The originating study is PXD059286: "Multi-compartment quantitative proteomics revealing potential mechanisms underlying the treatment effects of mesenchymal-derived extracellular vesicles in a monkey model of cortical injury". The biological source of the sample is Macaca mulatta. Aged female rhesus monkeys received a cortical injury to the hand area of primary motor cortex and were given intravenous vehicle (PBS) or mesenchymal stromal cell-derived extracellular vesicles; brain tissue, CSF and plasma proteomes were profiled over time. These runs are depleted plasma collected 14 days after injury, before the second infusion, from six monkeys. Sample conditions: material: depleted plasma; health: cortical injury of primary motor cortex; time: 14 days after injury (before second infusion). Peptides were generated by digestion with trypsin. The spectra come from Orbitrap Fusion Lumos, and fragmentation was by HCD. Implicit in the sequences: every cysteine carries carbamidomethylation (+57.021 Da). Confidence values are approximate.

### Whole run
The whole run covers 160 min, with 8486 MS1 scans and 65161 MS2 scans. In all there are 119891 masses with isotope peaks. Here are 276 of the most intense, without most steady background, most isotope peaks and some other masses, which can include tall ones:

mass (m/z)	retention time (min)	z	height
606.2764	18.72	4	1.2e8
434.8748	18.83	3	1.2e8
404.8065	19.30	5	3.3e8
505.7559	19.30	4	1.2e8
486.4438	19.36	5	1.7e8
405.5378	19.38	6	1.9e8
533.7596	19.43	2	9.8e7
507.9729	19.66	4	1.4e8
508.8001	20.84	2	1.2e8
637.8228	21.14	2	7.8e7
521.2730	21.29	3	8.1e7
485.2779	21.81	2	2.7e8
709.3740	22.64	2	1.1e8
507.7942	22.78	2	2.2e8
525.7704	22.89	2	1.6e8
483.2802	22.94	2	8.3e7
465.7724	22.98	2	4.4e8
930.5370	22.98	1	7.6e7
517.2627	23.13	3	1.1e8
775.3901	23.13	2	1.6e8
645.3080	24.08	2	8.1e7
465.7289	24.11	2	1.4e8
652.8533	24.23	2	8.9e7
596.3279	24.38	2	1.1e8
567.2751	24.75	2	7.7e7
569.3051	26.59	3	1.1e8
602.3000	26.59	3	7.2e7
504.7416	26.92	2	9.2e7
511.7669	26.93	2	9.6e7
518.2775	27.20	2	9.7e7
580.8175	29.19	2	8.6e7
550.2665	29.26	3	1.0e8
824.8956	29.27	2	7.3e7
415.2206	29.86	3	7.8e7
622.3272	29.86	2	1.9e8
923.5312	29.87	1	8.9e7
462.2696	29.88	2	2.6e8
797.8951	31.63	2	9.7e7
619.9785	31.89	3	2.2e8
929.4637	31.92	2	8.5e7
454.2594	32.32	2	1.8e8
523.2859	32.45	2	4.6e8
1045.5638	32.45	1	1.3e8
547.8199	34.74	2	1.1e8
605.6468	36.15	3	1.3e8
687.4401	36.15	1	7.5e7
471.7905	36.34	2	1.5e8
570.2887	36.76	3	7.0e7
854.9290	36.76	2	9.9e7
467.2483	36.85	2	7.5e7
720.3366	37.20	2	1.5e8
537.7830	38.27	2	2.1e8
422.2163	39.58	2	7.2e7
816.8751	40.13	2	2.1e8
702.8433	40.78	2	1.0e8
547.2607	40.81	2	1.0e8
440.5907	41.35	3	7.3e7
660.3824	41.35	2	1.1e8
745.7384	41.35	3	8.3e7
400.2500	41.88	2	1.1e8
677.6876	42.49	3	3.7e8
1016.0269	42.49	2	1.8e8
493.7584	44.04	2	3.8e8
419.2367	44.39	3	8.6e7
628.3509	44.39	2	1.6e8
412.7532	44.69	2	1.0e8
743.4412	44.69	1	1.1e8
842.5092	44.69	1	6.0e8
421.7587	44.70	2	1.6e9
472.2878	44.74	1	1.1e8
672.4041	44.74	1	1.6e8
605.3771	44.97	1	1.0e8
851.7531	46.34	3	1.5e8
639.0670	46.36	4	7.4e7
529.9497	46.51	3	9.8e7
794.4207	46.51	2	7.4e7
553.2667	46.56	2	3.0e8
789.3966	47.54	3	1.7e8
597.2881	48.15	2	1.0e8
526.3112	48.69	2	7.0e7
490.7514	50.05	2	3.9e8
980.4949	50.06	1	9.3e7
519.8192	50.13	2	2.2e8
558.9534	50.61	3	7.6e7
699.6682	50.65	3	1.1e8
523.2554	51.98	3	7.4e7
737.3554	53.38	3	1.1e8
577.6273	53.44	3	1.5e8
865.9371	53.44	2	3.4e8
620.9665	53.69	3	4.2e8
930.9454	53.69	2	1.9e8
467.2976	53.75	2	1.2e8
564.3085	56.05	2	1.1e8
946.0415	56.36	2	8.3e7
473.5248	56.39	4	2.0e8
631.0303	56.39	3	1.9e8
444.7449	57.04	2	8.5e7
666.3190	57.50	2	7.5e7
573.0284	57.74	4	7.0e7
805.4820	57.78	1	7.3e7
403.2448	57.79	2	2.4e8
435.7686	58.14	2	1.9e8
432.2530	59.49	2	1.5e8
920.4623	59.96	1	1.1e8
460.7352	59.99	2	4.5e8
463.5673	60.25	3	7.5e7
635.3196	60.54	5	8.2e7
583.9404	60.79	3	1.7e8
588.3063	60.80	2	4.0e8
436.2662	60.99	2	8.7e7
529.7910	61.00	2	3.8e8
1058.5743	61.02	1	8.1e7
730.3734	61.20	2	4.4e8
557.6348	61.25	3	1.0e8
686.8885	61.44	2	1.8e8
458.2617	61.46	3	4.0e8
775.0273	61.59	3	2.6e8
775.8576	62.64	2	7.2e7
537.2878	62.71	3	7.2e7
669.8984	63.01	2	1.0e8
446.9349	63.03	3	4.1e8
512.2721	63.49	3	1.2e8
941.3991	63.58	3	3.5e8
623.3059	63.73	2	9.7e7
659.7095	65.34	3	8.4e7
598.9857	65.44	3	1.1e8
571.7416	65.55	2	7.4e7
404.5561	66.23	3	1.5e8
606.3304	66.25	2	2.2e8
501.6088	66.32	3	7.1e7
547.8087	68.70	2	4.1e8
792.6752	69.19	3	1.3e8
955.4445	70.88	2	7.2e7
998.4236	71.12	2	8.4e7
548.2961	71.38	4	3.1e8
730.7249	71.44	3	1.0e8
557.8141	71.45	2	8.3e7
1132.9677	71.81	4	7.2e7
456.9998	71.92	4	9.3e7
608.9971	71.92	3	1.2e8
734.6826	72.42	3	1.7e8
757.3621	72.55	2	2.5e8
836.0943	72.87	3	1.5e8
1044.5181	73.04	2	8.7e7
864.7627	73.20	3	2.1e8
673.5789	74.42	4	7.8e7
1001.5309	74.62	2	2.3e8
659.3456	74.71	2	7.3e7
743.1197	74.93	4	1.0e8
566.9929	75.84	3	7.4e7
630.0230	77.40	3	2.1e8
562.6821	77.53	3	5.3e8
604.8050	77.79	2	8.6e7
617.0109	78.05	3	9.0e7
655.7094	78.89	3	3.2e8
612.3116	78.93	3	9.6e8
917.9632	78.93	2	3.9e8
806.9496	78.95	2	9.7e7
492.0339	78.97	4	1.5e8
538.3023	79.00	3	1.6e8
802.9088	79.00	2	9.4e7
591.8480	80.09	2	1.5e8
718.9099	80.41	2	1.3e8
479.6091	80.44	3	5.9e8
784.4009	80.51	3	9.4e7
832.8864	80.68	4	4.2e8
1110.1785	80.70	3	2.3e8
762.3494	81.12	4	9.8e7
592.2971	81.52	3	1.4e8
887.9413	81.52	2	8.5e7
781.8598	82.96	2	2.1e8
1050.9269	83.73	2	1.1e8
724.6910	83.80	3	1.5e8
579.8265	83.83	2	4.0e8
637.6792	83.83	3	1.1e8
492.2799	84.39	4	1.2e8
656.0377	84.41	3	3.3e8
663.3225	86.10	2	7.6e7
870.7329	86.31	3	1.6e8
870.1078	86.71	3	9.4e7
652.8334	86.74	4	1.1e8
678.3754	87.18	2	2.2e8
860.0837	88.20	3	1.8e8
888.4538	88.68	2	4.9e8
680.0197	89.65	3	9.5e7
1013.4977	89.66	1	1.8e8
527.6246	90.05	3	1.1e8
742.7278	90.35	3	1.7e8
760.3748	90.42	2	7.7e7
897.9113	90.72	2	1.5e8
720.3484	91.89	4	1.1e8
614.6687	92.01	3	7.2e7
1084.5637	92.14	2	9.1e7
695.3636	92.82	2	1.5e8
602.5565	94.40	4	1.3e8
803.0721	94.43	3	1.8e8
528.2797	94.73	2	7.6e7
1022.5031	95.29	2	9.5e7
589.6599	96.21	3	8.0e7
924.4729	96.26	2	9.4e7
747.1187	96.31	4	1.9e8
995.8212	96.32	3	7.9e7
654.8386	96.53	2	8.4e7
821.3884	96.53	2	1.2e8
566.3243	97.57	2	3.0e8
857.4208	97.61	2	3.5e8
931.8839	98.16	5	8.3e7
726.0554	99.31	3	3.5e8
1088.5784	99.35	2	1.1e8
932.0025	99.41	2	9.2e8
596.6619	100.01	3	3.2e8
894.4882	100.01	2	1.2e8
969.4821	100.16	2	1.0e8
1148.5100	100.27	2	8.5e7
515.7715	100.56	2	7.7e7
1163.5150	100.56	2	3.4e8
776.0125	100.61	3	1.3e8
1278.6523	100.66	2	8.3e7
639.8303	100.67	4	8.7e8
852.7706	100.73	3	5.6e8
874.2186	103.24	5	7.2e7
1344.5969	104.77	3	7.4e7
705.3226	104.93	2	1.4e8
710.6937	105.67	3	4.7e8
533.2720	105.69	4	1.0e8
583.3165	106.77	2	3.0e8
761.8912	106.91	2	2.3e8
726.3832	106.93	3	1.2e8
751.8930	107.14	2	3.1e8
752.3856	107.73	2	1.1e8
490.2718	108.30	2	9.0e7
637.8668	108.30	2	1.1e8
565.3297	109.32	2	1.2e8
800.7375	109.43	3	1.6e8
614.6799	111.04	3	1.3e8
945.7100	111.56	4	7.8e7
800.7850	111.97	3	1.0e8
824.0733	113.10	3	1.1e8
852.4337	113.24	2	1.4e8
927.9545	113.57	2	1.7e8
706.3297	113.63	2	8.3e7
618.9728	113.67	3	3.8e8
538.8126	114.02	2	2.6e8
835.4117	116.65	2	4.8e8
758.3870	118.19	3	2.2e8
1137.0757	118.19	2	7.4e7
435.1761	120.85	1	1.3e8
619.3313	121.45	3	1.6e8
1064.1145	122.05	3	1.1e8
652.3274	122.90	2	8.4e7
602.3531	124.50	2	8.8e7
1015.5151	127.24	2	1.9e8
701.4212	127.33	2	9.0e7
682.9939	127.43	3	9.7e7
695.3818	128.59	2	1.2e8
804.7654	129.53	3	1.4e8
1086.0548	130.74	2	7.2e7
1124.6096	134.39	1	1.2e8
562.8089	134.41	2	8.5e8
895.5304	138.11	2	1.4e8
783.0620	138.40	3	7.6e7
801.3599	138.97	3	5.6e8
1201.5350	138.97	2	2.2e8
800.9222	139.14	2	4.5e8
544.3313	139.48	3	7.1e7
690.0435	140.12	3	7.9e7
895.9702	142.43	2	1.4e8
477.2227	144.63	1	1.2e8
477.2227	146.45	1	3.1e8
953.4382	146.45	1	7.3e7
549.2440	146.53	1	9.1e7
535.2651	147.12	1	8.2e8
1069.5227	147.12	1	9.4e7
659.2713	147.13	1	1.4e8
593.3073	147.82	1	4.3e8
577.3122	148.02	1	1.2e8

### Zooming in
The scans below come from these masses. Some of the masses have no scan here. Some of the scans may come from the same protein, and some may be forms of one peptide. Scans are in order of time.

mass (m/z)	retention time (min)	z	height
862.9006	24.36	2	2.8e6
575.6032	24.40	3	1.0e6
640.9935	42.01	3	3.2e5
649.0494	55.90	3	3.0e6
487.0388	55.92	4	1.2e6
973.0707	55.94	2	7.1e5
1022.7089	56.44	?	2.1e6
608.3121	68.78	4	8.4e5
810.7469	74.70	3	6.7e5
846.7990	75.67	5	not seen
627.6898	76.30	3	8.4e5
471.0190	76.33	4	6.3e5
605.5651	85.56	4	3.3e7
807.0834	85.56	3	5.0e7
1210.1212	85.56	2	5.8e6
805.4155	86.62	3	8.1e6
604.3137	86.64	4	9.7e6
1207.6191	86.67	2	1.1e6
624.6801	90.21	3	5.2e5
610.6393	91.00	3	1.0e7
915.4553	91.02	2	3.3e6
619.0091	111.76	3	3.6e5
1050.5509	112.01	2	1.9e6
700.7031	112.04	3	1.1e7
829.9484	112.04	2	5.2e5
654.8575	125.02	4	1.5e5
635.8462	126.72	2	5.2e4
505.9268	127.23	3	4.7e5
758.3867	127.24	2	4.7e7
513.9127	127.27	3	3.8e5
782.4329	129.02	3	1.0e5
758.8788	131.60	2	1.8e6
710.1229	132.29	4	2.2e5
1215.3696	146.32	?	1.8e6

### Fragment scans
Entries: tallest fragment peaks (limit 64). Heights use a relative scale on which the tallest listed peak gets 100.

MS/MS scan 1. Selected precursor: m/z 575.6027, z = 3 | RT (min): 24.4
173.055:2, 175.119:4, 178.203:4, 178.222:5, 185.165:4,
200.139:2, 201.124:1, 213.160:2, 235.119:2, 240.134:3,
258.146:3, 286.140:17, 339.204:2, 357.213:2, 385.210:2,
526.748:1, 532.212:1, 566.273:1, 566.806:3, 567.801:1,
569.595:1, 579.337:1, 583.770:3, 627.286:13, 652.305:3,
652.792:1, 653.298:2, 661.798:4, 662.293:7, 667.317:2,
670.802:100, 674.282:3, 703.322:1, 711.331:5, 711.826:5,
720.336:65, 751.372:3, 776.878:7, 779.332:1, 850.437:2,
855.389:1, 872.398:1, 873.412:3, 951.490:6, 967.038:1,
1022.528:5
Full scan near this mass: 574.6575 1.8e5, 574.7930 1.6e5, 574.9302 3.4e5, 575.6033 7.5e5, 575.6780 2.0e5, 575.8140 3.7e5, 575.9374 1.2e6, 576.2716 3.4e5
Proposed sequence: GDIVSSNNRDNTYNR (high)
Peak labels: y1 (175.12); y5 (667.32); y8++ (526.75); y9++ (583.77); y10++ (627.29); y11++ (670.80); y12++ (720.34); y13++ (776.88); b2 (173.06); b3 (286.14); b4 (385.21); y11-H2O++ (661.80); y11-NH3++ (662.29); y12-H2O++ (711.33); y12-NH3++ (711.83); a3 (258.15); a4 (357.21); precursor-H2O+++ (569.60); int. IV-CO (185.17); int. IV (213.16)
Likely also present: KATVVYQGER (2+), giving b2 (200.14); y5 (652.31); y6 (751.37); y8 (951.49); y9 (1022.53)

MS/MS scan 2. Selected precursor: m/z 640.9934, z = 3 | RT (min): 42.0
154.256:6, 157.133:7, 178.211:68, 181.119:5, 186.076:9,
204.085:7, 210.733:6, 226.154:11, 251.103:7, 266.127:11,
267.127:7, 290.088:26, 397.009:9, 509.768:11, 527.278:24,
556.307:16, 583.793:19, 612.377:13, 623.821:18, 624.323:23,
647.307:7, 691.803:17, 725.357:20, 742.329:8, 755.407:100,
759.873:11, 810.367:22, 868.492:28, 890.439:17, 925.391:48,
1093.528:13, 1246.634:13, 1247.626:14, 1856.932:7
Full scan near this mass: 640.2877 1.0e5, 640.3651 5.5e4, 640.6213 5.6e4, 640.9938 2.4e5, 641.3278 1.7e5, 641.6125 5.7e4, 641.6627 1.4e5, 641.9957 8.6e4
Proposed sequence: ALAREVDLKDYEDQQK (fairly high)
Peak labels: y5 (647.31); y6 (810.37); y7 (925.39); y9++ (583.79); b7 (755.41); b8 (868.49); b10++ (556.31); b13++ (759.87); a2 (157.13)

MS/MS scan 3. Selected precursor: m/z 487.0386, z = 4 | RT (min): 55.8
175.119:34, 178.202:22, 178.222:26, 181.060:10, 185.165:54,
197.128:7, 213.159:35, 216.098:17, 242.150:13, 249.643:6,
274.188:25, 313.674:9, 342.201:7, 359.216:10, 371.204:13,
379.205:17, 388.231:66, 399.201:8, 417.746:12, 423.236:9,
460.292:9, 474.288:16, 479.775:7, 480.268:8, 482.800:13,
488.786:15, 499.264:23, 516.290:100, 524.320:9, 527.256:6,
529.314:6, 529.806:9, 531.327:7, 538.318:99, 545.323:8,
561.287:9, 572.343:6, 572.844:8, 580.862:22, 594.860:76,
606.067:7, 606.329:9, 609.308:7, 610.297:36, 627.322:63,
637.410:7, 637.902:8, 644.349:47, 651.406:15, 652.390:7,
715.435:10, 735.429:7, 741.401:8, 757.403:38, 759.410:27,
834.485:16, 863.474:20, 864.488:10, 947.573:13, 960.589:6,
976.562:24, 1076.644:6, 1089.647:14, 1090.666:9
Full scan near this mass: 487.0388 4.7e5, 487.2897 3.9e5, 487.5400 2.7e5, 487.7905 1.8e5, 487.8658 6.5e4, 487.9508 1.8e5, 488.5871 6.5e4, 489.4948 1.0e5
Proposed sequence: VIEKVQHIQLLQQNVR (high)
Peak labels: y1 (175.12); y2 (274.19); y3 (388.23); y4 (516.29); y5 (644.35); b2 (213.16); b3 (342.20); b7 (834.49); b7++ (417.75); b8 (947.57); b8++ (474.29); b9++ (538.32); b9+++ (359.22); b10++ (594.86); b11++ (651.41); b12++ (715.44); y3-NH3 (371.20); y4-NH3 (499.26); y5-NH3 (627.32); b9-H2O++ (529.31); b9-NH3++ (529.81); a2 (185.17); int. IQ (242.15)

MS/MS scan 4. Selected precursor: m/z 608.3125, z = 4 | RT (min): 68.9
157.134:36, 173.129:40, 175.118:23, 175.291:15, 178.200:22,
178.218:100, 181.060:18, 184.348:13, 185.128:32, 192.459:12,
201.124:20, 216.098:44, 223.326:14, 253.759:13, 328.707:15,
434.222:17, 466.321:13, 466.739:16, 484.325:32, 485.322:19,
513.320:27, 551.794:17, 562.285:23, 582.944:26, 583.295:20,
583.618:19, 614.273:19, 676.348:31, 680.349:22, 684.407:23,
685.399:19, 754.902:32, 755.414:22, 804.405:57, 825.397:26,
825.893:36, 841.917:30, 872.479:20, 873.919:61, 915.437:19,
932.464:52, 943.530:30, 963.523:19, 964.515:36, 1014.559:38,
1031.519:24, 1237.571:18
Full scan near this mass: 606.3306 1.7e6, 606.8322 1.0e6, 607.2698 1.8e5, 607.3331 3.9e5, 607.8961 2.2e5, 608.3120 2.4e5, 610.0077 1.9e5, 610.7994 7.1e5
Proposed sequence: SQLQKVPPEWKALTDM(ox)QQMR (fairly high)
Peak labels: y1 (175.12); y3 (434.22); y4 (562.29); y13++ (825.40); y14++ (873.92); y14+++ (582.94); b2 (216.10); b6 (684.41); y14-CH4SO++ (841.92); y13++ iso1 (825.89)

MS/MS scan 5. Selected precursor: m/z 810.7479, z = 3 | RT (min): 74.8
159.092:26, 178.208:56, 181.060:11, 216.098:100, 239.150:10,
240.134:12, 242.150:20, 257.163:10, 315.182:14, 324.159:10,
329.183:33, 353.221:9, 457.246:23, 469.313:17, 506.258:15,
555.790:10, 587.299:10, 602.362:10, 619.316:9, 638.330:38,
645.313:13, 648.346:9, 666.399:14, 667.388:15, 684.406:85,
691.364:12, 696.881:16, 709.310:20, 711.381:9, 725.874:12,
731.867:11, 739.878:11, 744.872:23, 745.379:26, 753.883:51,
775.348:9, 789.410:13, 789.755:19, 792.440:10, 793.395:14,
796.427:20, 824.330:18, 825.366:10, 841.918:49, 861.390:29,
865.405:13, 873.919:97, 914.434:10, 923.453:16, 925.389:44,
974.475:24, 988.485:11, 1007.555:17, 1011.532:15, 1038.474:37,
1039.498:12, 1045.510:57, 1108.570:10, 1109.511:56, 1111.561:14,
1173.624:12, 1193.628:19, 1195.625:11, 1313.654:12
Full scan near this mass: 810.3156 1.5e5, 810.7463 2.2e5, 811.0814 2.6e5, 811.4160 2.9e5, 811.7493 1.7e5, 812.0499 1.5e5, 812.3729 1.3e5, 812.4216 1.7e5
The same neutral mass as scan 4, in a different charge state, but 6 min later. Shared peaks include that scan's b2, b6 and y14++.
Proposed sequence: SQLQKVPPEWKALTDM(ox)QQMR (low); SQLQKVPPEWKALTDMQQM(ox)R (low)
Peak labels (first sequence): y5 (709.31); y6 (824.33); y7 (925.39); y8 (1038.47); y9 (1109.51); y10++ (619.32); y14++ (873.92); y15++ (923.45); b2 (216.10); b3 (329.18); b4 (457.25); b6 (684.41); b9 (1007.56); b10 (1193.63); b12++ (696.88); y5-CH4SO (645.31); y7-CH4SO (861.39); y8-CH4SO (974.48); y9-CH4SO (1045.51); y14-CH4SO++ (841.92); y14-NH3++ (865.41); b6-H2O (666.40); b6-NH3 (667.39); int. QL (242.15); int. QK (257.16); int. WK (315.18); int. PPE (324.16); int. LQKV (469.31); int. PPEWK (638.33); W immonium (159.09)

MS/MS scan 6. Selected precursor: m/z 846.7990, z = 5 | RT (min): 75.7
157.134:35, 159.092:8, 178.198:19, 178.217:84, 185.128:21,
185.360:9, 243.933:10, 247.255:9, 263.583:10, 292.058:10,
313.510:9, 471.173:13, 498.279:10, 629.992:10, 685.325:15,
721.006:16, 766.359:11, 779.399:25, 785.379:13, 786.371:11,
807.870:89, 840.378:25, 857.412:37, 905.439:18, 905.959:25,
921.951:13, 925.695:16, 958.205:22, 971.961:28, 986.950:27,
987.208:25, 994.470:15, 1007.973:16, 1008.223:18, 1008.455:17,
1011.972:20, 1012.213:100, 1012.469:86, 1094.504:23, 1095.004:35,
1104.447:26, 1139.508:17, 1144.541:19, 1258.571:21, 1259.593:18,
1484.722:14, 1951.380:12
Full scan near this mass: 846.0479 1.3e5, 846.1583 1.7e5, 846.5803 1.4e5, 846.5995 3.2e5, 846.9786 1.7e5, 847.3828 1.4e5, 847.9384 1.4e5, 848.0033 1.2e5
Proposed sequence: ALTDMQQMRMELERPGGNEVTQVGSTSYRTGSETESPR at M+1 (low)
Peak labels: y12++ (685.33); y15++ (807.87); y16++ (857.41); y18++ (971.96); b2 (185.13); b19++ (1094.50); b22++ (1258.57); y19-H2O++ (1012.47); a2 (157.13); b19++ iso1 (1095.00)

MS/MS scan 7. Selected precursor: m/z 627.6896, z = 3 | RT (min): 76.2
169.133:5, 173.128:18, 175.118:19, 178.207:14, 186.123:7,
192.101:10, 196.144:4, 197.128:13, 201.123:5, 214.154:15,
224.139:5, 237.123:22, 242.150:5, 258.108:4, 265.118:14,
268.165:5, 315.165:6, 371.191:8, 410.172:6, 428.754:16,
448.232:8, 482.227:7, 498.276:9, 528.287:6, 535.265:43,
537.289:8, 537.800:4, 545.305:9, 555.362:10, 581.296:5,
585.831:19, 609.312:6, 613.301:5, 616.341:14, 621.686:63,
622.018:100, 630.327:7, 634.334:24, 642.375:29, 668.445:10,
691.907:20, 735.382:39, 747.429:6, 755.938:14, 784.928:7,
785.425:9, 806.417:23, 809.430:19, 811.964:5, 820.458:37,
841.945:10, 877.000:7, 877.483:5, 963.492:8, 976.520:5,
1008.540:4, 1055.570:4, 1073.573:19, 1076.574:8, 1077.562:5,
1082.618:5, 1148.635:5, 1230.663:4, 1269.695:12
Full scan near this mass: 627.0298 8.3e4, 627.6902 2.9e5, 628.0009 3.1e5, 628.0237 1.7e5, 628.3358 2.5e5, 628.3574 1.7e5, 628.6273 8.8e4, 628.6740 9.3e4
Proposed sequence: QLEQVIAKDLLPSRDR (high)
Peak labels: y1 (175.12); y5 (630.33); y7++ (428.75); y10++ (585.83); y11++ (642.38); y12++ (691.91); y13++ (755.94); y14++ (820.46); y15++ (877.00); b2 (242.15); b3 (371.19); y5-NH3 (613.30); y13-NH3++ (747.43); b2-H2O (224.14); b4-NH3 (482.23); b5-NH3 (581.30); b9-NH3 (1008.54); a2 (214.15); precursor-H2O+++ (621.69); precursor-NH3+++ (622.02); int. EQ (258.11); int. AKD (315.17)
Likely also present: YTYGKPVPGLATVSLCR (3+), giving b2 (265.12); y3 (448.23); y4 (535.27); y5 (634.33); y6 (735.38); y7 (806.42); b9 (963.49); y9 (976.52); y10 (1073.57); b10 (1076.57); y12 (1269.70)

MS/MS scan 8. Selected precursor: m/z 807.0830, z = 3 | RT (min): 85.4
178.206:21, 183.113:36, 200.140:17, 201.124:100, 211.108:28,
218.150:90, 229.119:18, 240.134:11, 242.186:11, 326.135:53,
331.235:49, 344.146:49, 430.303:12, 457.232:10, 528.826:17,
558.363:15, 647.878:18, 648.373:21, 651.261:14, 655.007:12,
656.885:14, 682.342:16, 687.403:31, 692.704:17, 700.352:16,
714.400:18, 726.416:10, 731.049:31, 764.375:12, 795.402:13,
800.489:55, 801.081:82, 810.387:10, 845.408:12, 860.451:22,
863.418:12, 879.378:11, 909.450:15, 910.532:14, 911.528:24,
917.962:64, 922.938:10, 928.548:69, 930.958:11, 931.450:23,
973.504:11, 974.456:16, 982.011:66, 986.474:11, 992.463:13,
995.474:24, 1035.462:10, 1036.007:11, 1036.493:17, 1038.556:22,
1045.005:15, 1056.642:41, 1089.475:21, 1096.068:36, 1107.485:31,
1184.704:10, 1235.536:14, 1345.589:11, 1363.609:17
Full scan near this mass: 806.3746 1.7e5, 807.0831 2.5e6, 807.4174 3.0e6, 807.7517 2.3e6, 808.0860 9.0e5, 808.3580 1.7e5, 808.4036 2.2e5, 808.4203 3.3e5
Proposed sequence: EVDLKDYEDQQKQLEQVIAK (high)
Peak labels: y2 (218.15); y3 (331.24); y4 (430.30); y5 (558.36); y6 (687.40); y7 (800.49); y8 (928.55); y9 (1056.64); y9++ (528.83); y10 (1184.70); y11++ (656.89); y12++ (714.40); y14++ (860.45); y15++ (917.96); y16++ (982.01); y17++ (1038.56); y17+++ (692.70); y18++ (1096.07); y18+++ (731.05); b2 (229.12); b3 (344.15); b4 (457.23); b6 (700.35); b7 (863.42); b8 (992.46); b9 (1107.49); b10 (1235.54); b11 (1363.61); b13++ (810.39); b15++ (931.45); b16++ (995.47); b17++ (1045.01); y2-H2O (200.14); y8-H2O (910.53); y8-NH3 (911.53); y11-H2O++ (647.88); y11-NH3++ (648.37); y15-NH3++ (909.45); y16-NH3++ (973.50); b2-H2O (211.11); b3-H2O (326.14); b6-H2O (682.34); b7-H2O (845.41); b8-H2O (974.46); b9-H2O (1089.48); b11-H2O (1345.59); b15-NH3++ (922.94); b16-H2O++ (986.47); b17-H2O++ (1036.01); b17-NH3++ (1036.49); a2 (201.12); precursor-H2O+++ (801.08); int. LK (242.19)

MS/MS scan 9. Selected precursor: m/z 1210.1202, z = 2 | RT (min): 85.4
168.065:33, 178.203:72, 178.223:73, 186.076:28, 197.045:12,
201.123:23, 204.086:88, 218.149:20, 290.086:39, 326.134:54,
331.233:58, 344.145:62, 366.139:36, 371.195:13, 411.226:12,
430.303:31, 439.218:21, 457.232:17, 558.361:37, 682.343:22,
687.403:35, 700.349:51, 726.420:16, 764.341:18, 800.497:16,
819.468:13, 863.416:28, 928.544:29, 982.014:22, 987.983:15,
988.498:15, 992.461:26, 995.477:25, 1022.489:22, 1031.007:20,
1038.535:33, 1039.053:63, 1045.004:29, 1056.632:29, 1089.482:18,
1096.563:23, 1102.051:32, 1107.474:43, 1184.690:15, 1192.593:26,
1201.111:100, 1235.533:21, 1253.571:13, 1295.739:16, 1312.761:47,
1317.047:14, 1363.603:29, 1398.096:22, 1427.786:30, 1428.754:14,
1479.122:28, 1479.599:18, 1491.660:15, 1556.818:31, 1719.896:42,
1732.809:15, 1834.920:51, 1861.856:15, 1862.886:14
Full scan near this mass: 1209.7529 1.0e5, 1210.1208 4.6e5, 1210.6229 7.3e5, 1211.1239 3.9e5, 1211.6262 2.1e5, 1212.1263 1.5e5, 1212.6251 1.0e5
Same neutral mass as scan 8, at another charge and at about the same time. Shared peaks include scan 8's y5, y6, y7, y8, y9, y10, y16++ and y17++.
Proposed sequence: EVDLKDYEDQQKQLEQVIAK (high)
Peak labels: y2 (218.15); y3 (331.23); y4 (430.30); y5 (558.36); y6 (687.40); y7 (800.50); y8 (928.54); y9 (1056.63); y10 (1184.69); y11 (1312.76); y12 (1427.79); y13 (1556.82); y14 (1719.90); y15 (1834.92); y16++ (982.01); y17++ (1038.54); b3 (344.15); b4 (457.23); b6 (700.35); b7 (863.42); b8 (992.46); b9 (1107.47); b10 (1235.53); b11 (1363.60); b14 (1732.81); b15 (1861.86); b16++ (995.48); b17++ (1045.00); y11-NH3 (1295.74); b3-H2O (326.13); b4-H2O (439.22); b6-H2O (682.34); b9-H2O (1089.48); a2 (201.12); precursor-H2O++ (1201.11); int. QLE (371.20)

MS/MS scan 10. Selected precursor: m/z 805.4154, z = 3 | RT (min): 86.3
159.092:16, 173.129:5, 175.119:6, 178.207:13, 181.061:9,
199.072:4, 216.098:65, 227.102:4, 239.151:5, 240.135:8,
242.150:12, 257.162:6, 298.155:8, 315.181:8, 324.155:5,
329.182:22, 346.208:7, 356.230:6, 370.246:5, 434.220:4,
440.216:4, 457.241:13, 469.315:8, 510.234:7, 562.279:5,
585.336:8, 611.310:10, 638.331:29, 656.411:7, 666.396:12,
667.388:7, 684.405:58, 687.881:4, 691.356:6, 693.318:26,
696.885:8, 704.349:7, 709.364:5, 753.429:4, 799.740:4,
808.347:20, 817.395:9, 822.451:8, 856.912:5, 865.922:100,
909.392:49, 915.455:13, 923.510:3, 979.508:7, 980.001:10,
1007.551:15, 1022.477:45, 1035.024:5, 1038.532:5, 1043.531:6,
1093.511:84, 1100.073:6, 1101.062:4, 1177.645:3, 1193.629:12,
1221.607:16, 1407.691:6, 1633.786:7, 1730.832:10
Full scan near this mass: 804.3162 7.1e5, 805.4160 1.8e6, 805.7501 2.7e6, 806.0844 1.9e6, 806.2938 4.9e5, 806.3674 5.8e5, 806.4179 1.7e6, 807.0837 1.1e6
Compared with scan 4, the neutral mass is about 16.00 Da lighter. Shared peaks include that scan's b2, b6, y1, y3 and y4. Shifted by that mass, divided by the ion's charge: that scan's y13++ to 817.40, y14++ to 865.92.
Proposed sequence: SQLQKVPPEWKALTDMQQMR (high)
Peak labels: y1 (175.12); y3 (434.22); y4 (562.28); y5 (693.32); y6 (808.35); y7 (909.39); y8 (1022.48); y9 (1093.51); y10 (1221.61); y10++ (611.31); y11 (1407.69); y11++ (704.35); y13 (1633.79); y13++ (817.40); y14 (1730.83); y14++ (865.92); y15++ (915.46); y16++ (979.51); y17++ (1043.53); y18++ (1100.07); b2 (216.10); b3 (329.18); b4 (457.24); b5 (585.34); b6 (684.41); b9 (1007.55); b10 (1193.63); b12++ (696.89); b13++ (753.43); y14-H2O++ (856.91); y17-NH3++ (1035.02); b2-NH3 (199.07); b4-NH3 (440.22); b6-H2O (666.40); b12-H2O++ (687.88); a6 (656.41); precursor-NH3+++ (799.74); int. PE (227.10); int. QL (242.15); int. QK (257.16); int. WK (315.18); int. PPE (324.16); int. QKV (356.23); int. LQK (370.25); int. LQKV (469.32); int. PPEW (510.23); int. PPEWK (638.33); int. PPEWKA (709.36); W immonium (159.09); y16++ iso1 (980.00)

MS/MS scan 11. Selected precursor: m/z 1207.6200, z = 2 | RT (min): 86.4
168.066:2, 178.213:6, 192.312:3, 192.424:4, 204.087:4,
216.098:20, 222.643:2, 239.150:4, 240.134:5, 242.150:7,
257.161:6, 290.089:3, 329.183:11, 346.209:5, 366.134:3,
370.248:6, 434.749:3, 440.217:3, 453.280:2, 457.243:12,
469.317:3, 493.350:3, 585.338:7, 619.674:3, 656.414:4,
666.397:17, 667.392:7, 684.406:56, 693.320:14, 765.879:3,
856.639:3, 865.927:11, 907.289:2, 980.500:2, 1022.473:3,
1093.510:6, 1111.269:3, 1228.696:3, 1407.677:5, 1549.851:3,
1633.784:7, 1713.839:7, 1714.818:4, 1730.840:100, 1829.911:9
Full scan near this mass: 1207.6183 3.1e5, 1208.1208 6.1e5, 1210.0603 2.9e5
Same neutral mass as scan 10, at another charge and at about the same time. Shared peaks include that scan's b6, y5, y8, y9, y11, y13, y14 and y14++.
Proposed sequence: SQLQKVPPEWKALTDMQQMR (high)
Peak labels: y5 (693.32); y8 (1022.47); y9 (1093.51); y11 (1407.68); y13 (1633.78); y14 (1730.84); y14++ (865.93); y15 (1829.91); b2 (216.10); b3 (329.18); b4 (457.24); b5 (585.34); b6 (684.41); b4-NH3 (440.22); b6-H2O (666.40); a6 (656.41); int. QL (242.15); int. QK (257.16); int. LQK (370.25); int. QKVP (453.28); int. LQKV (469.32)

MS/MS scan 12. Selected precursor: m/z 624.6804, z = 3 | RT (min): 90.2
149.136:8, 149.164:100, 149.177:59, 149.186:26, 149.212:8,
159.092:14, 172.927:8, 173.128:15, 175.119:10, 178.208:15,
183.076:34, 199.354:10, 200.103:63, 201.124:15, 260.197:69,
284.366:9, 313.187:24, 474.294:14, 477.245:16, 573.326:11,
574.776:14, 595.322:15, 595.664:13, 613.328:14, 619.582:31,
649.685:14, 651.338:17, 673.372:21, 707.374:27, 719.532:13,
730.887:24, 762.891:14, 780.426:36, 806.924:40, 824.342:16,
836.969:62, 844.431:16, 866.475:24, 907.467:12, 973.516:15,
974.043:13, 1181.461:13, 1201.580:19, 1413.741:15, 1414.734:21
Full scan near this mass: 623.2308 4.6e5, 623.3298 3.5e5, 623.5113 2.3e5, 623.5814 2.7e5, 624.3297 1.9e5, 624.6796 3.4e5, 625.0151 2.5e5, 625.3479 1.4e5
Proposed sequence: AQLVDMKRLEVDVDIK (fairly high)
Peak labels: y2 (260.20); y4 (474.29); y12++ (730.89); y13++ (780.43); y14++ (836.97); b2 (200.10); b3 (313.19); b14++ (806.92); b2-NH3 (183.08)

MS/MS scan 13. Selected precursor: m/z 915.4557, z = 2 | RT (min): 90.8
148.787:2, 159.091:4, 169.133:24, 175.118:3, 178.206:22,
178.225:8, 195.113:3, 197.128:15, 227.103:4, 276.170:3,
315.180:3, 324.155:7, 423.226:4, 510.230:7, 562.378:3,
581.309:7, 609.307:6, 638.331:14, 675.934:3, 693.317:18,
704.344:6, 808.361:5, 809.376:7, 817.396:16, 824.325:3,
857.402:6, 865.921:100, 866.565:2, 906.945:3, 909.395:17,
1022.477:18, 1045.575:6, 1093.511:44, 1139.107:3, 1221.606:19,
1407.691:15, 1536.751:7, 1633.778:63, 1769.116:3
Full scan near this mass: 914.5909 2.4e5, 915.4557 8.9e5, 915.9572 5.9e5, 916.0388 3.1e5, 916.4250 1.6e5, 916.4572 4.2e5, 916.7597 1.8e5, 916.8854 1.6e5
Compared with scan 10, this peptide measures about 584.33 Da lighter. Shared peaks include scan 10's y8, y9, y10, y11, y11++, y13, y13++ and y14++. Moved by the same mass: scan 10's b9 to 423.23 (b4 here), b10 to 609.31 (b5 here).
Proposed sequence: VPPEWKALTDMQQMR (high)
Peak labels: y1 (175.12); y5 (693.32); y7 (909.40); y8 (1022.48); y9 (1093.51); y10 (1221.61); y11 (1407.69); y11++ (704.34); y12 (1536.75); y13 (1633.78); y13++ (817.40); y14++ (865.92); b2 (197.13); b4 (423.23); b5 (609.31); y14-NH3++ (857.40); b3-H2O (276.17); a2 (169.13); a5 (581.31); precursor-NH3++ (906.95); int. PP (195.11); int. PE (227.10); int. WK (315.18); int. PPE (324.16); int. PPEWK (638.33); W immonium (159.09)

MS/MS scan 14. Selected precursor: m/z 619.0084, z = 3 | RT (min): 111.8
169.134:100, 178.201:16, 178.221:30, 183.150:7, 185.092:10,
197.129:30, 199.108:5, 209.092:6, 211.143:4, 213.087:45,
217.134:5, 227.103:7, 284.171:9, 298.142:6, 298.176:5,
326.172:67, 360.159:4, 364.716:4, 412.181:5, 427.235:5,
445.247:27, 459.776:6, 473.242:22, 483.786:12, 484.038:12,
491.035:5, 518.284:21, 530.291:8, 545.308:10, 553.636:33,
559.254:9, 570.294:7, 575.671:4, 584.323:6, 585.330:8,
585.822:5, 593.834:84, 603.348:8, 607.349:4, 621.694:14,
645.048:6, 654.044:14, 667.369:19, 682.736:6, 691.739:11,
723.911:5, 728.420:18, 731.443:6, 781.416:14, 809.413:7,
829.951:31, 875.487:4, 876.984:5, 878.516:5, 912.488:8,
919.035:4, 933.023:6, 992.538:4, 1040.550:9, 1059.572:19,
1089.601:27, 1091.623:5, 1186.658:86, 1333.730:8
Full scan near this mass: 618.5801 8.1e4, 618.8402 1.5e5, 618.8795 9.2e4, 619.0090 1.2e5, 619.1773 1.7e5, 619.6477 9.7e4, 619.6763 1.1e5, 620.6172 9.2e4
Proposed sequence: PVPDLFPPNFKSQLQK (high)
Peak labels: y5 (603.35); y6 (731.44); y7 (878.52); y9 (1089.60); y9++ (545.31); y10 (1186.66); y10++ (593.83); y11 (1333.73); y11++ (667.37); y12++ (723.91); y14++ (829.95); y14+++ (553.64); b2 (197.13); a2 (169.13); int. PD-CO (185.09); int. PD (213.09); int. PDL (326.17); int. PDLF (473.24); int. PDLFP (570.29); int. PPNFK (584.32)

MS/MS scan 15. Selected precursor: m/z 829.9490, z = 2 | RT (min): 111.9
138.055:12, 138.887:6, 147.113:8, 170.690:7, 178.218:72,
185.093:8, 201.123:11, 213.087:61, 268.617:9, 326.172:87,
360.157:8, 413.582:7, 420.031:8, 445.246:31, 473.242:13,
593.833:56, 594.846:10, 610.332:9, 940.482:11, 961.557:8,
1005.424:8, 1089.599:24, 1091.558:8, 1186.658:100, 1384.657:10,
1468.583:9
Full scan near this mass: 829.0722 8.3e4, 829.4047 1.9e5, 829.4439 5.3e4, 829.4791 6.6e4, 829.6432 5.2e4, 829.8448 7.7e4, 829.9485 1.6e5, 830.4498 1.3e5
Compared with scan 14, this peptide measures about 196.12 Da lighter. Recurring here: that scan's y9, y10 and y10++.
Proposed sequence: PDLFPPNFKSQLQK (fairly high)
Peak labels: y1 (147.11); y9 (1089.60); y10 (1186.66); y10++ (593.83); b2 (213.09); b3 (326.17); b4 (473.24); a2 (185.09); a4 (445.25)

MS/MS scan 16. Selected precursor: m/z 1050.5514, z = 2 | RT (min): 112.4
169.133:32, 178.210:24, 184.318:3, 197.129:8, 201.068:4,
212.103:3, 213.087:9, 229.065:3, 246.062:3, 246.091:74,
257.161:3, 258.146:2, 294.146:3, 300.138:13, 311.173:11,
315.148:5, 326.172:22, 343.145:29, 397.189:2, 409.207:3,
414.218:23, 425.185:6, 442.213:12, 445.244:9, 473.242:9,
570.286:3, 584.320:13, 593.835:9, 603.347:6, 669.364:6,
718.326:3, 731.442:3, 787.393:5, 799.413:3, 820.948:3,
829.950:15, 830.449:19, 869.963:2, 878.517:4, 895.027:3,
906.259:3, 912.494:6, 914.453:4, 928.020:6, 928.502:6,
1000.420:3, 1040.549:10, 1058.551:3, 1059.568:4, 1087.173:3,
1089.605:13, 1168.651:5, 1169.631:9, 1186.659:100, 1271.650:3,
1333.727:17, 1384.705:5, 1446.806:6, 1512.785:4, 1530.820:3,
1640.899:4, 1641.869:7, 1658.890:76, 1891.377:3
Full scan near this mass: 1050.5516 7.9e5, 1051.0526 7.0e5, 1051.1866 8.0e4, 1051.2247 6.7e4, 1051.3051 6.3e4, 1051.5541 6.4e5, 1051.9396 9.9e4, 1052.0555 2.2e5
Compared with scan 14, this peptide measures about 245.08 Da heavier. The peaks in common include that scan's y5, y6, y7, y9, y10, y10++, y11 and y14++. Shifted by that mass: scan 14's b2 to 442.21 (b4 here).
Proposed sequence: MNPVPDLFPPNFKSQLQK (high)
Peak labels: y5 (603.35); y6 (731.44); y7 (878.52); y9 (1089.61); y10 (1186.66); y10++ (593.84); y11 (1333.73); y12 (1446.81); y14 (1658.89); y14++ (829.95); b2 (246.09); b3 (343.15); b4 (442.21); b8 (914.45); y2-H2O (257.16); y2-NH3 (258.15); y10-H2O (1168.65); y10-NH3 (1169.63); y14-NH3 (1641.87); y14-H2O++ (820.95); b2-NH3 (229.07); b4-NH3 (425.19); a3 (315.15); a4 (414.22); int. PV-CO (169.13); int. PV (197.13); int. NP (212.10); int. PD (213.09); int. NPV (311.17); int. PDL (326.17); int. PVPD (409.21); int. PDLF (473.24); int. PPNFK (584.32); int. PVPDLF (669.36); y14++ iso1 (830.45)

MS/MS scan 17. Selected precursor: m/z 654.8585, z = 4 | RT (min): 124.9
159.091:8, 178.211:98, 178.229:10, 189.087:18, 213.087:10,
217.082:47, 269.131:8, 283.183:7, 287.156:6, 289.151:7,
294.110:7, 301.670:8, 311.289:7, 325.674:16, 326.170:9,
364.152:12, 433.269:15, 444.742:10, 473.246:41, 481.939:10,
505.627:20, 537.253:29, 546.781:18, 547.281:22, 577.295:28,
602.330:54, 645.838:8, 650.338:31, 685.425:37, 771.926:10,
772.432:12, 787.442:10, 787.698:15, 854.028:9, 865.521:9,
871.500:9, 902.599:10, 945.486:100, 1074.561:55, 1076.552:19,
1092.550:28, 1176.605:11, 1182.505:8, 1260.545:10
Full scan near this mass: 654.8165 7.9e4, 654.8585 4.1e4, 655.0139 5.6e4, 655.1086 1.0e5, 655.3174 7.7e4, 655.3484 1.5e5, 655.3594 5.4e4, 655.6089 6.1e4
Proposed sequence: DRQHLPLIKMNPVPDLFPPNFK (low)
Peak labels: y5 (602.33); y5++ (301.67); y9 (1074.56); b4 (537.25); b4++ (269.13); b5 (650.34); b5++ (325.67); b12+++ (481.94); b13++ (771.93); int. PDL (326.17); b13++ iso1 (772.43)
Likely also present: RFICPLTGM(ox)WPINTLK (3+), giving b4 (577.30); y6 (685.43); y7 (871.50); y10 (1176.61)

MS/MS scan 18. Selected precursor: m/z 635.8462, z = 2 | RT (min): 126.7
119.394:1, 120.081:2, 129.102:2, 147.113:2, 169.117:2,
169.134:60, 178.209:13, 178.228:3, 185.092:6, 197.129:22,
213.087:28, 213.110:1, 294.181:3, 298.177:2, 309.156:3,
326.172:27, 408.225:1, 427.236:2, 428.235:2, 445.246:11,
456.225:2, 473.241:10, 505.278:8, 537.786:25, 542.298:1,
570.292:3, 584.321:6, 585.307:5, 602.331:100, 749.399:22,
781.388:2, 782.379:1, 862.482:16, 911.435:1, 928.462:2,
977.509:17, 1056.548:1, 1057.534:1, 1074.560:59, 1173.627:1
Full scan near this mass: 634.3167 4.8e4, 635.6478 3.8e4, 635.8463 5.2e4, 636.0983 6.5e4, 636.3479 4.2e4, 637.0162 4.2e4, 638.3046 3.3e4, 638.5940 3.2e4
Relative to scan 14, the neutral mass is about 584.33 Da lighter. The peaks in common include that scan's b2. Moved by the same mass, divided by the ion's charge: scan 14's y6 to 147.11 (y1 here), y9 to 505.28 (y4 here), y10 to 602.33 (y5 here), y11 to 749.40 (y6 here), y14++ to 537.79 (y9++ here).
Proposed sequence: PVPDLFPPNFK (high)
Peak labels: y1 (147.11); y3 (408.23); y4 (505.28); y5 (602.33); y6 (749.40); y7 (862.48); y9 (1074.56); y9++ (537.79); y10 (1173.63); b2 (197.13); b3 (294.18); b9 (977.51); y1-H2O (129.10); y5-NH3 (585.31); y9-H2O (1056.55); y9-NH3 (1057.53); a2 (169.13); int. PD-CO (185.09); int. PD (213.09); int. PPN (309.16); int. PDL (326.17); int. FPPN (456.23); int. PDLF (473.24); int. PDLFP (570.29); F immonium (120.08)

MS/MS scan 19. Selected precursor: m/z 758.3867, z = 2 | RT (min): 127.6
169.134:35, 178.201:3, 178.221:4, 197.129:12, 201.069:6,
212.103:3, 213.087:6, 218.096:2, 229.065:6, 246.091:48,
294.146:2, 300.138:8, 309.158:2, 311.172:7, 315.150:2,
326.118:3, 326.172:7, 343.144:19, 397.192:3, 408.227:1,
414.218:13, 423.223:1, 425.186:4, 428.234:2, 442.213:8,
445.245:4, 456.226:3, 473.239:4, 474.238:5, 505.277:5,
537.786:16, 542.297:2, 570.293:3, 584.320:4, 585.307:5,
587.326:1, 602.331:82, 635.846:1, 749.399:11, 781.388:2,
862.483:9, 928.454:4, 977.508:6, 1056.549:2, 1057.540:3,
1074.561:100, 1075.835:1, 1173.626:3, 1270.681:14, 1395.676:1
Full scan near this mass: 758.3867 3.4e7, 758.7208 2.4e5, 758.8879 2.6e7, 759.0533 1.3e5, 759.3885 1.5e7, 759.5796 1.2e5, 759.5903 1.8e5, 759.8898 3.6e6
Compared with scan 18, this peptide measures about 245.08 Da heavier. Shared peaks include scan 18's y3, y4, y5, y6, y7, y9, y9++ and y10. Shifted by that mass: scan 18's b2 to 442.21 (b4 here).
Proposed sequence: MNPVPDLFPPNFK (high)
Peak labels: y3 (408.23); y4 (505.28); y5 (602.33); y6 (749.40); y7 (862.48); y8 (977.51); y9 (1074.56); y9++ (537.79); y10 (1173.63); y11 (1270.68); y11++ (635.85); b2 (246.09); b3 (343.14); b4 (442.21); y5-NH3 (585.31); y9-H2O (1056.55); y9-NH3 (1057.54); b2-NH3 (229.07); b3-NH3 (326.12); b4-NH3 (425.19); a2 (218.10); a3 (315.15); a4 (414.22); int. PV-CO (169.13); int. PV (197.13); int. NP (212.10); int. PD (213.09); int. PPN (309.16); int. NPV (311.17); int. PDL (326.17); int. FPPN (456.23); int. PDLF (473.24); int. PDLFP (570.29)

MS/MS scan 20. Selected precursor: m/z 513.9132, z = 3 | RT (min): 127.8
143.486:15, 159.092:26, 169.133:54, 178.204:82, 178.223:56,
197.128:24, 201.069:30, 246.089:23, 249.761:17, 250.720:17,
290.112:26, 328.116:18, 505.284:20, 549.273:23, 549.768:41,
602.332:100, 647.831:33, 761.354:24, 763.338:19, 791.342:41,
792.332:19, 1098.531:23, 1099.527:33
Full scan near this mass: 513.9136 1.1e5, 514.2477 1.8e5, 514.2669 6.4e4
Proposed sequence: MNPVPDLFPPNFK with an aluminium ion in place of three protons (+23.958 Da) (unlocalised) (low)
Peak labels: y4 (505.28); y5 (602.33); y9 (1098.53); y9++ (549.77); y11++ (647.83); b2 (246.09); b7 (791.34)

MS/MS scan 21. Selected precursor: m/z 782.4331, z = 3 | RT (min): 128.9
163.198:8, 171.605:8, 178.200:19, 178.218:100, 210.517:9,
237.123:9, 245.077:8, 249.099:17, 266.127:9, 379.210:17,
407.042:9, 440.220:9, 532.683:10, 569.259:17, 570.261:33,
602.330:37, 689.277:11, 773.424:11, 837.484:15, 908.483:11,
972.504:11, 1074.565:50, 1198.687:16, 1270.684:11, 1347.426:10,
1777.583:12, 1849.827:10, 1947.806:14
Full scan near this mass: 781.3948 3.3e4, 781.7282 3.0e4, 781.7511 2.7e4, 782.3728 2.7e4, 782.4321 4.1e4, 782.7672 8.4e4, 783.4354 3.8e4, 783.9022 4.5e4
Against scan 19, this peptide measures about 829.52 Da heavier. Shared peaks include that scan's y5, y9 and y11.
Proposed sequence: QHLPLIKMNPVPDLFPPNFK (fairly high)
Peak labels: y5 (602.33); y9 (1074.57); y11 (1270.68); b2 (266.13); b3 (379.21); b2-NH3 (249.10)

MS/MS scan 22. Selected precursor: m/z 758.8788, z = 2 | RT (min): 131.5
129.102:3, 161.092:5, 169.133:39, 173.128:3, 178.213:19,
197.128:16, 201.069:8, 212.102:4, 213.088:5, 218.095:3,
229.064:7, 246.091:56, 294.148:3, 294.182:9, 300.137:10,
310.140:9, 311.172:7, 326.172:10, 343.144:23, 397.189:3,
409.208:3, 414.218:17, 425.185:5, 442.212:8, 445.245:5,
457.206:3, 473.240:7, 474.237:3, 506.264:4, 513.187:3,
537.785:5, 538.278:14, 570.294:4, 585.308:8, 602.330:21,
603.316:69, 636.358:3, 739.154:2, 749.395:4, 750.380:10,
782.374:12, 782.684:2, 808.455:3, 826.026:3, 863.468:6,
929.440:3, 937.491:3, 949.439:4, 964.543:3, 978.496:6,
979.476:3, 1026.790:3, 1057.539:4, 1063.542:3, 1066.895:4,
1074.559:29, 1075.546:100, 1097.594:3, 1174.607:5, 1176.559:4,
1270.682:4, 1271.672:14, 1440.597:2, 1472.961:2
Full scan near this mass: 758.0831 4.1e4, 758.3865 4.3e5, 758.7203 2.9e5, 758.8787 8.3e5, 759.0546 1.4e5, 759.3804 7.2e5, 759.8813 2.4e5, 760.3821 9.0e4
Compared with scan 19, the neutral mass is about 0.98 Da heavier. The peaks in common include that scan's b2, b3 and b4. Moved by the same mass: that scan's y3 to 409.21, y4 to 506.26, y5 to 603.32, y6 to 750.38, y7 to 863.47.
Proposed sequence: MNPVPDLFPPN(deam)FK (high)
Peak labels: y2 (294.18); y3 (409.21); y4 (506.26); y5 (603.32); y6 (750.38); y7 (863.47); y8 (978.50); y9 (1075.55); y9++ (538.28); y10 (1174.61); y11 (1271.67); b2 (246.09); b3 (343.14); b4 (442.21); y1-H2O (129.10); y9-H2O (1057.54); b2-NH3 (229.06); b4-NH3 (425.19); a2 (218.10); a4 (414.22); int. PV-CO (169.13); int. PV (197.13); int. NP (212.10); int. PD (213.09); int. PPN(deam) (310.14); int. NPV (311.17); int. PDL (326.17); int. FPPN(deam) (457.21); int. PDLF (473.24); int. PDLFP (570.29)

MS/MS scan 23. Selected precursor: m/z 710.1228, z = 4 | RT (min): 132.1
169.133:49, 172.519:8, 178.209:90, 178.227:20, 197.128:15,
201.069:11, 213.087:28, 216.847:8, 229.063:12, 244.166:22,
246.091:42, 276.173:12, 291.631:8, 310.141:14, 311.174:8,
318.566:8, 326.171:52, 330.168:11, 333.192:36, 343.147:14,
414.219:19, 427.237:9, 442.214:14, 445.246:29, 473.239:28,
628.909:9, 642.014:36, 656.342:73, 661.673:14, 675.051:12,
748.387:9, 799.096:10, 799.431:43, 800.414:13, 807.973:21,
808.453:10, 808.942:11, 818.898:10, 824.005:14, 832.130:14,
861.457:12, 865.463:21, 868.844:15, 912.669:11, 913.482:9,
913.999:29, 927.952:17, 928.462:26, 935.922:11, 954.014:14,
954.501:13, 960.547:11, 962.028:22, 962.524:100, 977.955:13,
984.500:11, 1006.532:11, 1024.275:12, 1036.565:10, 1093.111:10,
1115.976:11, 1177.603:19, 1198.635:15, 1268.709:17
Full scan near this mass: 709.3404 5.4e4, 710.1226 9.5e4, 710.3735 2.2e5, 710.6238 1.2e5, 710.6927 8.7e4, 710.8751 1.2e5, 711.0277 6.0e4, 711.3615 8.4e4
Proposed sequence: MNPVPDLFPPNFKSQLQ(deam)KVPPEWK (very low); MNPVPDLFPPN(deam)FKSQLQKVPPEWK (very low); MNPVPDLFPPNFKSQ(deam)LQKVPPEWK (very low)
Peak labels (first sequence): y2 (333.19); y5 (656.34); y13++ (808.45); y14++ (865.46); y15++ (914.00); y16++ (962.52); y16+++ (642.01); y20++ (1198.64); y20+++ (799.43); b2 (246.09); b3 (343.15); b4 (442.21); b16++ (913.48); y16-NH3++ (954.01); b2-NH3 (229.06); a4 (414.22); int. NPV (311.17); int. PDL (326.17); int. PDLF (473.24)

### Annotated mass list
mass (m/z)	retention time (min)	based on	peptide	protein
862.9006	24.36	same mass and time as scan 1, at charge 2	GDIVSSNNRDNTYNR	FGA
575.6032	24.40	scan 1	GDIVSSNNRDNTYNR	FGA
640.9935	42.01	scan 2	ALAREVDLKDYEDQQK	FGA
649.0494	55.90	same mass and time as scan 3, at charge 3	VIEKVQHIQLLQQNVR	FGA
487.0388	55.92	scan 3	VIEKVQHIQLLQQNVR	FGA
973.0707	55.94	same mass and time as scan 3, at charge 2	VIEKVQHIQLLQQNVR	FGA
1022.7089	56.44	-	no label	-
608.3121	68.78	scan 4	SQLQKVPPEWKALTDM(ox)QQMR	FGA
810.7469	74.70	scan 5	SQLQKVPPEWKALTDM(ox)QQMR (site uncertain)	FGA
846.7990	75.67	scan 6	ALTDMQQMRMELERPGGNEVTQVGSTSYRTGSETESPR at M+1 (uncertain)	FGA, if the peptide is right
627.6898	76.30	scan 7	QLEQVIAKDLLPSRDR	FGA
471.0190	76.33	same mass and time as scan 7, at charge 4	QLEQVIAKDLLPSRDR	FGA
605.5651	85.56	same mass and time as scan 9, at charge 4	EVDLKDYEDQQKQLEQVIAK	FGA
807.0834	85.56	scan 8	EVDLKDYEDQQKQLEQVIAK	FGA
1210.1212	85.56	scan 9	EVDLKDYEDQQKQLEQVIAK	FGA
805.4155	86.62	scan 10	SQLQKVPPEWKALTDMQQMR	FGA
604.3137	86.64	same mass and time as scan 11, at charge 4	SQLQKVPPEWKALTDMQQMR	FGA
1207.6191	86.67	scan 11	SQLQKVPPEWKALTDMQQMR	FGA
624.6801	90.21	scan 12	AQLVDMKRLEVDVDIK	FGA
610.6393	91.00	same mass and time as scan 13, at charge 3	VPPEWKALTDMQQMR	FGA
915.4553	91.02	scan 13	VPPEWKALTDMQQMR	FGA
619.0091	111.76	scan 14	PVPDLFPPNFKSQLQK	FGA
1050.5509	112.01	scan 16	MNPVPDLFPPNFKSQLQK	FGA
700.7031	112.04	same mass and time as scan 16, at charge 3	MNPVPDLFPPNFKSQLQK	FGA
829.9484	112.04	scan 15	PDLFPPNFKSQLQK	FGA
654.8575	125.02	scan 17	DRQHLPLIKMNPVPDLFPPNFK (uncertain)	FGA, if the peptide is right
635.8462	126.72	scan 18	PVPDLFPPNFK	FGA
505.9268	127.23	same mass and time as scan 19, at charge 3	MNPVPDLFPPNFK	FGA
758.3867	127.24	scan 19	MNPVPDLFPPNFK	FGA
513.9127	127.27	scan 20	MNPVPDLFPPNFK and an aluminium ion in place of three protons (+23.958 Da), position not fixed by the fragments (only a guess)	FGA, if the peptide is right
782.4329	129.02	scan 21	QHLPLIKMNPVPDLFPPNFK	FGA
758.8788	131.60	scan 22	MNPVPDLFPPN(deam)FK	FGA
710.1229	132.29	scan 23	MNPVPDLFPPNFKSQLQ(deam)KVPPEWK (site uncertain)	FGA
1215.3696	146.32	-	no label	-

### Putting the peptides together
- Scans 1, 2, 3, 4, 5, 7, 8, 9, 10, 11, 12, 13, 14, 15, 16, 18, 19, 21, 22 and 23: 15 peptides of Fibrinogen alpha chain (FGA, F6UZ60). These scans cover residues 142-156, 172-203 and 214-285 of its 928 residues. Scans 6, 17 and 20 may belong here too.